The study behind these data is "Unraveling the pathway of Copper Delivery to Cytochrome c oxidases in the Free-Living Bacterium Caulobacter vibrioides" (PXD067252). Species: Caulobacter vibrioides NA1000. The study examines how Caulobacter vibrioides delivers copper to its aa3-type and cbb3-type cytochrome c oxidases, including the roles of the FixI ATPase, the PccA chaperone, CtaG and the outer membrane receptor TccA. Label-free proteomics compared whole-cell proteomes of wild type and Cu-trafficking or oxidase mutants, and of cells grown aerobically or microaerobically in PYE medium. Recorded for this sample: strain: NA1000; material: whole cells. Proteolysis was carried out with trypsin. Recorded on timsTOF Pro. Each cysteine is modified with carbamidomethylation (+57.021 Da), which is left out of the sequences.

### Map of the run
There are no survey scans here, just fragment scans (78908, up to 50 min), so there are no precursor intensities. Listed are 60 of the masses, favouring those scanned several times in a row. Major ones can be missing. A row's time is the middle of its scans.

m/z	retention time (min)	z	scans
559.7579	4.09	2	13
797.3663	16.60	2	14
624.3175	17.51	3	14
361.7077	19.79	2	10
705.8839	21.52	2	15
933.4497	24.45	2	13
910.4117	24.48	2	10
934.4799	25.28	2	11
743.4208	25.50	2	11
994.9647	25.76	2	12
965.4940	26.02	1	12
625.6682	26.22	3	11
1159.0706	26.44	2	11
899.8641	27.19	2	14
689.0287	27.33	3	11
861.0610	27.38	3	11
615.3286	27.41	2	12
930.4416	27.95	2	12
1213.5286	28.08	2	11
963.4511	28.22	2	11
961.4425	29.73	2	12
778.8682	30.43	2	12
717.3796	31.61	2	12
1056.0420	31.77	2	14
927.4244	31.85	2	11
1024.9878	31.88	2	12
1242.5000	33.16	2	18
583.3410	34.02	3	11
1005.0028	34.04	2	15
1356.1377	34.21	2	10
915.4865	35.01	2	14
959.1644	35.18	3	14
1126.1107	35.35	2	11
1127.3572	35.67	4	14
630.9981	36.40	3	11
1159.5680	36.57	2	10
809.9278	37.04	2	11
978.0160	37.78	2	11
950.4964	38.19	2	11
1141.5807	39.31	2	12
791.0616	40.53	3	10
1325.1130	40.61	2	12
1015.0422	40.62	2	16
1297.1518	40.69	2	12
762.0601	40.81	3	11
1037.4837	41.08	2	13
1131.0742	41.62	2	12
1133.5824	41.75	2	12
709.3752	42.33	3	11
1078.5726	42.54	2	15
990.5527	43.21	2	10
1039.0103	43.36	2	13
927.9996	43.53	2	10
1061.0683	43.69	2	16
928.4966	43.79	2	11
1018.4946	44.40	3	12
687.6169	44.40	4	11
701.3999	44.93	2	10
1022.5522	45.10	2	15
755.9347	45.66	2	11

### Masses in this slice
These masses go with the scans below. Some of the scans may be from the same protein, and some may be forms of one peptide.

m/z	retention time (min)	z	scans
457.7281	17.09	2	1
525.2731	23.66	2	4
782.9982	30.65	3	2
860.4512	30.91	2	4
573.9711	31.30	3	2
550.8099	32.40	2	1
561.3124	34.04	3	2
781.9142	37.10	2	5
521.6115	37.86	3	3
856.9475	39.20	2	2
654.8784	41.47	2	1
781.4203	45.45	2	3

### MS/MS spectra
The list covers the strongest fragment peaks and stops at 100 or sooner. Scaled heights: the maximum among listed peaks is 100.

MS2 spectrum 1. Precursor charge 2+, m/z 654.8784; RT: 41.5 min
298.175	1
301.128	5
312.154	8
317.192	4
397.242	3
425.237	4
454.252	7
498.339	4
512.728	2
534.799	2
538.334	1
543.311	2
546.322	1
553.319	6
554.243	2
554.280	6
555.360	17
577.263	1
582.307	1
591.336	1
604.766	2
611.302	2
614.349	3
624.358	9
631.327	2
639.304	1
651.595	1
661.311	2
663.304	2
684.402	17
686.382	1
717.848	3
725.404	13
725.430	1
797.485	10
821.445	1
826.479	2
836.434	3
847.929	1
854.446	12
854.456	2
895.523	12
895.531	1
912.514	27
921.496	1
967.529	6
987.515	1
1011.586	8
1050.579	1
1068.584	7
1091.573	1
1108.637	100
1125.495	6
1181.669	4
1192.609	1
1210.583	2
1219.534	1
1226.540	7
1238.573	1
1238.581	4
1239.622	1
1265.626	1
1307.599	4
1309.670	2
Peak assignments: 498.34 (y4), 555.36 (y5), 684.40 (y6), 797.49 (y7), 912.51 (y8), 1011.59 (y9), 1108.64 (y10), 298.18 (b3), 397.24 (b4), 538.33 (y5-NH3), 312.15 (internal-PVD), 425.24 (internal-IPVD), 554.28 (internal-PVDLE), 611.30 (internal-PVDLEG)
Call: SIPVDLEGPLLR
Chance of being right: 0.99
Protein: Cystathionine beta-lyase (CCNA_01491, A0A0H3C825)
Likely co-fragmented peptide: VTGSDAHDRVDATIITLETAVHAAR, 4+, precursor 655.59. Ions: 317.19 (y3), 454.25 (y4), 553.32 (y5), 624.36 (y6), 725.40 (y7), 854.45 (y8), 967.53 (y9), 1068.58 (y10), 1181.67 (y11)

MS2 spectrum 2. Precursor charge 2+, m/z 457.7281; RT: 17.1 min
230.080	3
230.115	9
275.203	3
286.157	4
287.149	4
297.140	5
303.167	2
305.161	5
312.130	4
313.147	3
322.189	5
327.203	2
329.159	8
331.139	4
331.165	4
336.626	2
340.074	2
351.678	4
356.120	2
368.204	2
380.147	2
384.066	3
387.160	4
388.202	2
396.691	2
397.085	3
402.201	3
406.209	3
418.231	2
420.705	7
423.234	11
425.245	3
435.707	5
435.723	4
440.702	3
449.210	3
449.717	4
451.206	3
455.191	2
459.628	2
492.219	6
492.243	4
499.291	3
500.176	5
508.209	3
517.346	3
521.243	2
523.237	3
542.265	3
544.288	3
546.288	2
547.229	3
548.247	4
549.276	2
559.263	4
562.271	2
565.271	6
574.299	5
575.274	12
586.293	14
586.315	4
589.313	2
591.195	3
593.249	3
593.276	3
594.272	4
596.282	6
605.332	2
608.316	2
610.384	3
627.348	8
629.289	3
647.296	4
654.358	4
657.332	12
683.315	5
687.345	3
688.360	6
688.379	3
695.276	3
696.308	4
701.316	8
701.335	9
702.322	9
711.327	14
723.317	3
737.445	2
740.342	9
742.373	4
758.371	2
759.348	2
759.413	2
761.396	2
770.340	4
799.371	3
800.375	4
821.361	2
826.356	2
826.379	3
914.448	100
Peak assignments: 322.19 (y2), 423.23 (y3), 586.29 (y4), 701.32 (y5), 329.16 (b3), 492.22 (b4), 593.28 (b5), 297.14 (b5++), 740.34 (b6), 305.16 (y2-NH3), 406.21 (y3-NH3), 683.32 (y5-H2O), 420.71 (y6-NH3++), 312.13 (b3-NH3), 723.32 (b6-NH3), 565.27 (a5), 449.21 (p-NH3++), 914.45 (p)
Call: GRDYTFR
Chance of being right: 0.99
Protein: M61 glycyl aminopeptidase (CCNA_02622, A0A0H3CCL1)

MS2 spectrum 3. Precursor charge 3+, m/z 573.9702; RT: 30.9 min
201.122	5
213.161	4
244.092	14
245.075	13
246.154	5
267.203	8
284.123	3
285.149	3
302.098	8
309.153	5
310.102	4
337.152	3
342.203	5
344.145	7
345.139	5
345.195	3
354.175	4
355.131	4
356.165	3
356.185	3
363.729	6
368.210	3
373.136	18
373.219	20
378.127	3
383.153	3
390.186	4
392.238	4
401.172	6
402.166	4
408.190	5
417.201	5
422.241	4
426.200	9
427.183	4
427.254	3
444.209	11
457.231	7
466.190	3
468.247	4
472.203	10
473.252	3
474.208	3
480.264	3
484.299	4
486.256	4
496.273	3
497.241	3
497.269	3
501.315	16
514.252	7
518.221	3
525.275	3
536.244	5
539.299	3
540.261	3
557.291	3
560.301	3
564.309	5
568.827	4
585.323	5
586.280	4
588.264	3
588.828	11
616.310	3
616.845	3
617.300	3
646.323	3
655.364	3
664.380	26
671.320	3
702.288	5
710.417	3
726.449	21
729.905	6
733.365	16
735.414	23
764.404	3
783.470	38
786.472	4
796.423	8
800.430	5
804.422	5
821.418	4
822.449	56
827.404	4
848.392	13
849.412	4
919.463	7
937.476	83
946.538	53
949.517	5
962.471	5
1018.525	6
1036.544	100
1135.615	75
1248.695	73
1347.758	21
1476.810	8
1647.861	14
Peak assignments: 373.22 (y3), 501.32 (y4), 664.38 (y5), 735.41 (y6), 368.21 (y6++), 822.45 (y7), 937.48 (y8), 1036.54 (y9), 1135.62 (y10), 1248.70 (y11), 1347.76 (y12), 1476.81 (y13), 796.42 (y14++), 244.09 (b3), 373.14 (b4), 472.20 (b5), 919.46 (y8-H2O), 1018.53 (y9-H2O), 729.91 (y13-H2O++), 345.14 (a4), 444.21 (a5), 213.16 (internal-VL), 245.08 (internal-DE), 302.10 (internal-GDE), 342.20 (internal-EVL), 344.15 (internal-DEV), 427.25 (internal-LVVD), 457.23 (internal-DEVL)
Call: AGDEVLVVDSAYKPTR
Chance of being right: 0.99
Protein: Cystathionine beta-lyase (CCNA_01491, A0A0H3C825)

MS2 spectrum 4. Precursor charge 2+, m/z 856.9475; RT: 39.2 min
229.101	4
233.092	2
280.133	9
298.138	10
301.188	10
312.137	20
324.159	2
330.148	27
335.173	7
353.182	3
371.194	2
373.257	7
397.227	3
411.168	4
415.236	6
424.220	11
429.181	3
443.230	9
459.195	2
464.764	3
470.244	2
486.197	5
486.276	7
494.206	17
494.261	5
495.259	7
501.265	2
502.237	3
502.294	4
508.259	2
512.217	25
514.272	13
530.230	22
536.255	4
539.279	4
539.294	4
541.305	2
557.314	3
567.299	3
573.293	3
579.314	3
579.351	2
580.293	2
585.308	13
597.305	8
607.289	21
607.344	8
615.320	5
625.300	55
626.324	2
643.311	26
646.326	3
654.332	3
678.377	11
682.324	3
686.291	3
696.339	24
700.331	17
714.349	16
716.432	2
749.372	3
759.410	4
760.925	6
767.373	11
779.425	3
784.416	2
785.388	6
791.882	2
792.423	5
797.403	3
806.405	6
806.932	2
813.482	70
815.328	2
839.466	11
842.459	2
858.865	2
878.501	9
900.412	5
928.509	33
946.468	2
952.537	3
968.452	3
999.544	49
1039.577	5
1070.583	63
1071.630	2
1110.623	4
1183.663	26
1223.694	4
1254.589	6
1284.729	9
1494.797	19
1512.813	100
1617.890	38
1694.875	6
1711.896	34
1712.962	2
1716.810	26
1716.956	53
Peak assignments: 373.26 (y3), 502.29 (y4), 716.43 (y6), 813.48 (y7), 928.51 (y8), 464.76 (y8++), 999.54 (y9), 1070.58 (y10), 1183.66 (y11), 1284.73 (y12), 1512.81 (y14), 792.42 (y15++), 298.14 (b3), 429.18 (b4), 530.23 (b5), 643.31 (b6), 714.35 (b7), 785.39 (b8), 900.41 (b9), 1494.80 (y14-H2O), 280.13 (b3-H2O), 411.17 (b4-H2O), 512.22 (b5-H2O), 625.30 (b6-H2O), 696.34 (b7-H2O), 767.37 (b8-H2O), 615.32 (a6), 229.10 (internal-PM), 312.14 (internal-PMT-H2O), 330.15 (internal-PMT), 371.19 (internal-IAAD), 443.23 (internal-PMTI), 514.27 (internal-PMTIA), 585.31 (internal-PMTIAA)
Call: EAPMTIAADPTLEVVR
Chance of being right: 0.99
Protein: M61 glycyl aminopeptidase (CCNA_02622, A0A0H3CCL1)

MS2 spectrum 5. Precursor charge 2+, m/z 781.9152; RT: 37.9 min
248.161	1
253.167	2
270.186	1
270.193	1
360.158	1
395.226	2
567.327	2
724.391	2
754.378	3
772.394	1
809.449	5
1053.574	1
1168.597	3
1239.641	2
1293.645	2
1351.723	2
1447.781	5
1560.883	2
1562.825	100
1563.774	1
Peak assignments: 248.16 (y2), 395.23 (y3), 754.38 (y6), 1293.65 (y11), 270.19 (b2), 567.33 (b5), 809.45 (b7), 1053.57 (b9), 1168.60 (b10), 253.17 (b2-NH3), 1562.83 (p)
Call: IRPAELEPFDFTK
Chance of being right: 0.99
Protein: M61 glycyl aminopeptidase (CCNA_02622, A0A0H3CCL1)

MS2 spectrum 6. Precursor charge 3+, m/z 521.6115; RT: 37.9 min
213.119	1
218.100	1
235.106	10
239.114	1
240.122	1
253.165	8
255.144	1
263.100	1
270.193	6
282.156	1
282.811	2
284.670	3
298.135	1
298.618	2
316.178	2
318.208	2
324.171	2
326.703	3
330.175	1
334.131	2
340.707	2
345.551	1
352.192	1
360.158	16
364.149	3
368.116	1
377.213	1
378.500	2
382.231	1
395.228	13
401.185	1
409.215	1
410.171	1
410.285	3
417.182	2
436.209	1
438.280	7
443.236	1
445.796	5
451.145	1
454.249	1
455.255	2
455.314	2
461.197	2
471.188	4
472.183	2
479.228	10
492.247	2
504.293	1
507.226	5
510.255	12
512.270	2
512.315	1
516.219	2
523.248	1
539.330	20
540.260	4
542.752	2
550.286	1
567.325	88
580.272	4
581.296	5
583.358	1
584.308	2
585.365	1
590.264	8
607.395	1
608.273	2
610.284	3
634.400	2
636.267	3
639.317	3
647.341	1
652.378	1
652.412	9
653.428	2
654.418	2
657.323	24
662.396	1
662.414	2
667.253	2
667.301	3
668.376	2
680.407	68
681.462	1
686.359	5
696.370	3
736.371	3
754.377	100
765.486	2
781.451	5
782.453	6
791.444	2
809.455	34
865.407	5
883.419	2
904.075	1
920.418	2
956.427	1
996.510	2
The same neutral mass as scan 5, at another charge and at about the same time. The peaks in common include that scan's b2, b5, b7, y3 and y6.
Peak assignments: 395.23 (y3), 510.26 (y4), 657.32 (y5), 754.38 (y6), 883.42 (y7), 996.51 (y8), 270.19 (b2), 438.28 (b4), 567.33 (b5), 680.41 (b6), 340.71 (b6++), 809.46 (b7), 377.21 (y3-H2O), 492.25 (y4-H2O), 639.32 (y5-H2O), 736.37 (y6-H2O), 865.41 (y7-H2O), 253.17 (b2-NH3), 662.40 (b6-H2O), 791.44 (b7-H2O), 410.29 (a4), 539.33 (a5), 652.41 (a6), 781.45 (a7), 235.11 (internal-FD-CO), 263.10 (internal-FD), 360.16 (internal-PFD), 364.15 (internal-DFT), 410.17 (internal-FDF), 507.23 (internal-PFDF), 608.27 (internal-PFDFT)
Call: IRPAELEPFDFTK
Chance of being right: 0.99
Protein: M61 glycyl aminopeptidase (CCNA_02622, A0A0H3CCL1)

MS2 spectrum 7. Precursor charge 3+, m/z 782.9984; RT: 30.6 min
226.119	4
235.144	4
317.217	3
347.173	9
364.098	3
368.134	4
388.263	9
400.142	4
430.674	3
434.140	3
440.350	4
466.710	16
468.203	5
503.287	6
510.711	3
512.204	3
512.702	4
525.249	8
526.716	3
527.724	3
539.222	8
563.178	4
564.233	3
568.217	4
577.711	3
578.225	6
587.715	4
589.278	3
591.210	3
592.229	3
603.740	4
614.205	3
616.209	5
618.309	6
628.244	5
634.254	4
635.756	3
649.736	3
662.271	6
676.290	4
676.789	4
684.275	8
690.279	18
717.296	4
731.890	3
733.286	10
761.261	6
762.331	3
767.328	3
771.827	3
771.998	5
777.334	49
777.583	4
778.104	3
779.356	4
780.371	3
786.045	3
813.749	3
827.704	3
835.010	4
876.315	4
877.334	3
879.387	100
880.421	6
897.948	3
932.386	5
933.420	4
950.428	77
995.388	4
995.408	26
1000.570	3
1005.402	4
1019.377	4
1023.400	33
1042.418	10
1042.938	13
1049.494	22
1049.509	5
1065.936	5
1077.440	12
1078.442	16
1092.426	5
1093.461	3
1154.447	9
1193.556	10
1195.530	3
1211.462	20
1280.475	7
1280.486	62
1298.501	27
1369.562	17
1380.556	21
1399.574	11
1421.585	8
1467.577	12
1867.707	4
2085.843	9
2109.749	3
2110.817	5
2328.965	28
Peak assignments: 317.22 (y3), 388.26 (y4), 503.29 (y5), 618.31 (y6), 879.39 (y8), 950.43 (y9), 1049.49 (y10), 525.25 (y10++), 1193.56 (y12), 1042.94 (y20++), 876.32 (b8), 1023.40 (b9), 512.20 (b9++), 1154.45 (b10), 1211.46 (b11), 1298.50 (b12), 466.71 (y9-H2O++), 1005.40 (b9-H2O), 1280.49 (b12-H2O), 690.28 (b13-H2O++), 235.14 (a2), 995.41 (a9), 777.33 (p-NH3+++), 512.70 (b9++ 13C)
Call: YVGGHSDCFMGSVATCDDAVAK
Chance of being right: 0.99
Protein: Cystathionine beta-lyase (CCNA_01491, A0A0H3C825)

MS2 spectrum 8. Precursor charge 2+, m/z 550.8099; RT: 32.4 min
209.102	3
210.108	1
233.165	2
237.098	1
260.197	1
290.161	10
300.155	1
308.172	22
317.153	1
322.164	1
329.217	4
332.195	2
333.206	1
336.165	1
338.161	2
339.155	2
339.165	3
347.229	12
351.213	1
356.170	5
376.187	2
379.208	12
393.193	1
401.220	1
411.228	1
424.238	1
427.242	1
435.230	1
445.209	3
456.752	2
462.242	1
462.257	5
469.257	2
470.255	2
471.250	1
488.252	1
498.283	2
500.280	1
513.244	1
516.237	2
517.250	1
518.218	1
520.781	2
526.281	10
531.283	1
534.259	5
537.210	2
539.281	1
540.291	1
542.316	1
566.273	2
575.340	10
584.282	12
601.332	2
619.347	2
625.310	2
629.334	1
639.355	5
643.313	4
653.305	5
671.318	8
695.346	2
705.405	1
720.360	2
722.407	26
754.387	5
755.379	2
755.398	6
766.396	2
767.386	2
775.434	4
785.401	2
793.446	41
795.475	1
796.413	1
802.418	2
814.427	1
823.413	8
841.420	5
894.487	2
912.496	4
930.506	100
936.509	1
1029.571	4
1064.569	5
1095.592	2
Peak assignments: 260.20 (y2), 347.23 (y3), 462.26 (y4), 575.34 (y5), 722.41 (y6), 793.45 (y7), 930.51 (y8), 1029.57 (y9), 308.17 (b3), 379.21 (b4), 526.28 (b5), 639.36 (b6), 754.39 (b7), 841.42 (b8), 329.22 (y3-H2O), 775.43 (y7-H2O), 912.50 (y8-H2O), 456.75 (y8-H2O++), 290.16 (b3-H2O), 823.41 (b8-H2O), 351.21 (a4), 498.28 (a5), 209.10 (internal-HA), 332.20 (internal-AFL), 356.17 (internal-HAF), 376.19 (internal-FLD), 469.26 (internal-HAFL)
Call: AVHAFLDSLK
Chance of being right: 0.99
Protein: Cystathionine beta-lyase (CCNA_01491, A0A0H3C825)

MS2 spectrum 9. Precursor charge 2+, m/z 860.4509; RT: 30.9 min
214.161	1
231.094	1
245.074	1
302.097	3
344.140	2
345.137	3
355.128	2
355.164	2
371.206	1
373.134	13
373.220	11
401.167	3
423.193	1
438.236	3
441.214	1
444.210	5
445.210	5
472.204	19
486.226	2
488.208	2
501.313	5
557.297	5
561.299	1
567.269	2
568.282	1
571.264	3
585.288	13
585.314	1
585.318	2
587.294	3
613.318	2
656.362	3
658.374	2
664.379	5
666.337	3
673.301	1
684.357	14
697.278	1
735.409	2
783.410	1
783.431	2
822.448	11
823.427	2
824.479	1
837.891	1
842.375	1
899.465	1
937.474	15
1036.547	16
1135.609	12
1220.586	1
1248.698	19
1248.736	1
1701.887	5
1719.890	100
Same neutral mass as scan 3, at another charge and at about the same time. Shared peaks include that scan's y4, y5, y6, y7, y8, y9, y10 and y11.
Peak assignments: 373.22 (y3), 501.31 (y4), 664.38 (y5), 735.41 (y6), 822.45 (y7), 937.47 (y8), 1036.55 (y9), 1135.61 (y10), 1248.70 (y11), 373.13 (b4), 472.20 (b5), 585.29 (b6), 684.36 (b7), 783.43 (b8), 355.13 (b4-H2O), 444.21 (a5), 557.30 (a6), 656.36 (a7), 1719.89 (p), 302.10 (internal-GDE), 401.17 (internal-GDEV)
Call: AGDEVLVVDSAYKPTR
Chance of being right: 0.99
Protein: Cystathionine beta-lyase (CCNA_01491, A0A0H3C825)

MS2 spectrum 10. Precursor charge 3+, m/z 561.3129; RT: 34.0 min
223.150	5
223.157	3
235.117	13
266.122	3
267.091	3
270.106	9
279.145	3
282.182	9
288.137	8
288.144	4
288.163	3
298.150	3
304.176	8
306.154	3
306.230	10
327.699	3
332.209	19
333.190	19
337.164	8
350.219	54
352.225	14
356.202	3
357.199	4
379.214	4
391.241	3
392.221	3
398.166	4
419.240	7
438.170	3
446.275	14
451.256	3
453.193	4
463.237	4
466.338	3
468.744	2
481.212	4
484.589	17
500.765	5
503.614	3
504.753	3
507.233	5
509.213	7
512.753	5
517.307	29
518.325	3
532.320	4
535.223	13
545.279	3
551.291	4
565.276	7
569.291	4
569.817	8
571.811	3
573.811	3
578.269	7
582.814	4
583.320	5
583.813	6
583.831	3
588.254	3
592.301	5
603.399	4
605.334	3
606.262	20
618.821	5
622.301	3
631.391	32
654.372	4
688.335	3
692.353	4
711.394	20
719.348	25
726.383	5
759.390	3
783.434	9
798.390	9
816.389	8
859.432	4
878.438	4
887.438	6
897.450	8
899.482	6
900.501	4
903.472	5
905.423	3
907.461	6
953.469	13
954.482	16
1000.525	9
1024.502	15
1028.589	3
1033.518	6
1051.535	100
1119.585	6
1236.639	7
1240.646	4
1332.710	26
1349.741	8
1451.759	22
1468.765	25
Peak assignments: 333.19 (y2), 446.28 (y3), 517.31 (y4), 654.37 (y5), 711.39 (y6), 356.20 (y6++), 897.45 (y8), 954.48 (y9), 1051.54 (y10), 582.81 (y11++), 1332.71 (y13), 350.22 (b3), 631.39 (b6), 900.50 (b9), 583.32 (b12++), 1236.64 (b13), 618.82 (b13++), 1349.74 (b14), 468.74 (y9-H2O++), 1033.52 (y10-H2O), 573.81 (y11-H2O++), 1451.76 (y14-H2O), 726.38 (y14-H2O++), 332.21 (b3-H2O), 759.39 (b15-H2O++), 603.40 (a6), 235.12 (internal-HP), 270.11 (internal-PGD), 282.18 (internal-PAL), 306.15 (internal-HPA), 337.16 (internal-AGHA), 398.17 (internal-PGDAG), 419.24 (internal-LHPA), 535.22 (internal-PGDAGH)
Call: VLHPALPGDAGHAIWK
Chance of being right: 0.99
Protein: Cystathionine beta-lyase (CCNA_01491, A0A0H3C825)

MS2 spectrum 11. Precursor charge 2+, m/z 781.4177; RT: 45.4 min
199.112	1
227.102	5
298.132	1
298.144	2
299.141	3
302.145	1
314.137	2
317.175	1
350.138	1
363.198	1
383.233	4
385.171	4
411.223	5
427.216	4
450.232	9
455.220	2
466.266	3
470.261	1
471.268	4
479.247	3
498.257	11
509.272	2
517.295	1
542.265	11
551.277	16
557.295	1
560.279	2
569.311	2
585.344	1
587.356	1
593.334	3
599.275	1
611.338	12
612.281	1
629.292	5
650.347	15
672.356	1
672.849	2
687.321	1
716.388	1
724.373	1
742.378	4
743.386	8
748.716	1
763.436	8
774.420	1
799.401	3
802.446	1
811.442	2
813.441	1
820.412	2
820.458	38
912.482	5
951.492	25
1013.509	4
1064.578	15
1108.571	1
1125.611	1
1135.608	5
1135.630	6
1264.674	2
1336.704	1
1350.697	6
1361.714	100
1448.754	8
Peak assignments: 363.20 (y3), 450.23 (y4), 551.28 (y5), 650.35 (y6), 763.44 (y7), 820.46 (y8), 951.49 (y9), 1064.58 (y10), 1135.61 (y11), 1264.67 (y12), 1361.71 (y13), 1448.75 (y14), 427.22 (b4), 498.26 (b5), 611.34 (b6), 742.38 (b7), 799.40 (b8), 912.48 (b9), 802.45 (y8-H2O), 672.36 (y13-H2O++), 672.85 (y13-NH3++), 593.33 (b6-H2O), 724.37 (b7-H2O), 470.26 (a5), 227.10 (internal-PE), 314.14 (internal-SPE), 385.17 (internal-SPEA), 411.22 (internal-PEAL), 542.27 (internal-PEALM)
Call: LSPEALMGLVTSSTR
Chance of being right: 0.99
Protein: Cystathionine beta-lyase (CCNA_01491, A0A0H3C825)

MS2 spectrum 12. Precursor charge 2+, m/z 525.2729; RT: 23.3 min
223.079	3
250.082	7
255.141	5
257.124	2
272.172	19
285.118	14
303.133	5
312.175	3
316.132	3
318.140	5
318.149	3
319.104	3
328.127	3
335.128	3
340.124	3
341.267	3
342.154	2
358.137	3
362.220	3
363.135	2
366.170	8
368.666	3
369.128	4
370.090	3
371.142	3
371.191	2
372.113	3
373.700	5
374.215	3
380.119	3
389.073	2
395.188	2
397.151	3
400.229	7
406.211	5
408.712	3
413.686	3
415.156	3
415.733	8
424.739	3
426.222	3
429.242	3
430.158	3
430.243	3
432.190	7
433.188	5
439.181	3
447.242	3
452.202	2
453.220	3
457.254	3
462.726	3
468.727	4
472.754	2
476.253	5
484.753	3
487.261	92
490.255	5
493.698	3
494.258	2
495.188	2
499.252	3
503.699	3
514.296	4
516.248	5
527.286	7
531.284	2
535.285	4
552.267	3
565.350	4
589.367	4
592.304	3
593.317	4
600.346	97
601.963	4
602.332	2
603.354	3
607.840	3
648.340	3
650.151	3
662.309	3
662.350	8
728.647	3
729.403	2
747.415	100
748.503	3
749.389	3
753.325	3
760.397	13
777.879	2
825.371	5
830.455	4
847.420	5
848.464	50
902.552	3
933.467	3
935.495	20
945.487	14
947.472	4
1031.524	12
Peak assignments: 272.17 (y2), 400.23 (y3), 487.26 (y4), 600.35 (y5), 747.42 (y6), 374.22 (y6++), 848.46 (y7), 424.74 (y7++), 935.50 (y8), 303.13 (b3), 255.14 (y2-NH3), 729.40 (y6-H2O), 830.46 (y7-H2O), 415.73 (y7-H2O++), 285.12 (b3-H2O), 432.19 (b4-H2O), 476.25 (internal-FISQ)
Call: NSTFISQPR
Chance of being right: 0.99
Protein: M61 glycyl aminopeptidase (CCNA_02622, A0A0H3CCL1)

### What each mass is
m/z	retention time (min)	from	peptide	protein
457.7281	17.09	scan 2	GRDYTFR	M61 glycyl aminopeptidase (A0A0H3CCL1)
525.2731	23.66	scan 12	NSTFISQPR	M61 glycyl aminopeptidase (A0A0H3CCL1)
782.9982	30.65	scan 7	YVGGHSDCFMGSVATCDDAVAK	Cystathionine beta-lyase (A0A0H3C825)
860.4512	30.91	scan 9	AGDEVLVVDSAYKPTR	Cystathionine beta-lyase (A0A0H3C825)
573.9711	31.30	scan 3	AGDEVLVVDSAYKPTR	Cystathionine beta-lyase (A0A0H3C825)
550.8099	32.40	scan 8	AVHAFLDSLK	Cystathionine beta-lyase (A0A0H3C825)
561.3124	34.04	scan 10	VLHPALPGDAGHAIWK	Cystathionine beta-lyase (A0A0H3C825)
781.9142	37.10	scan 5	IRPAELEPFDFTK	M61 glycyl aminopeptidase (A0A0H3CCL1)
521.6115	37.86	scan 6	IRPAELEPFDFTK	M61 glycyl aminopeptidase (A0A0H3CCL1)
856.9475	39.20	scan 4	EAPMTIAADPTLEVVR	M61 glycyl aminopeptidase (A0A0H3CCL1)
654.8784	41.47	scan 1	SIPVDLEGPLLR	Cystathionine beta-lyase (A0A0H3C825)
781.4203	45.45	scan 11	LSPEALMGLVTSSTR	Cystathionine beta-lyase (A0A0H3C825)

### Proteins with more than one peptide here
- Scans 1, 3, 7, 8, 9, 10 and 11: 6 peptides of Cystathionine beta-lyase (CCNA_01491, A0A0H3C825). These scans cover residues 91-106, 127-141, 201-222, 277-292, 313-322 and 348-359 of its 386 residues.
- Scans 2, 4, 5, 6 and 12: 4 peptides of M61 glycyl aminopeptidase (CCNA_02622, A0A0H3CCL1). These scans cover residues 209-215, 275-283, 309-321 and 575-590 of its 618 residues.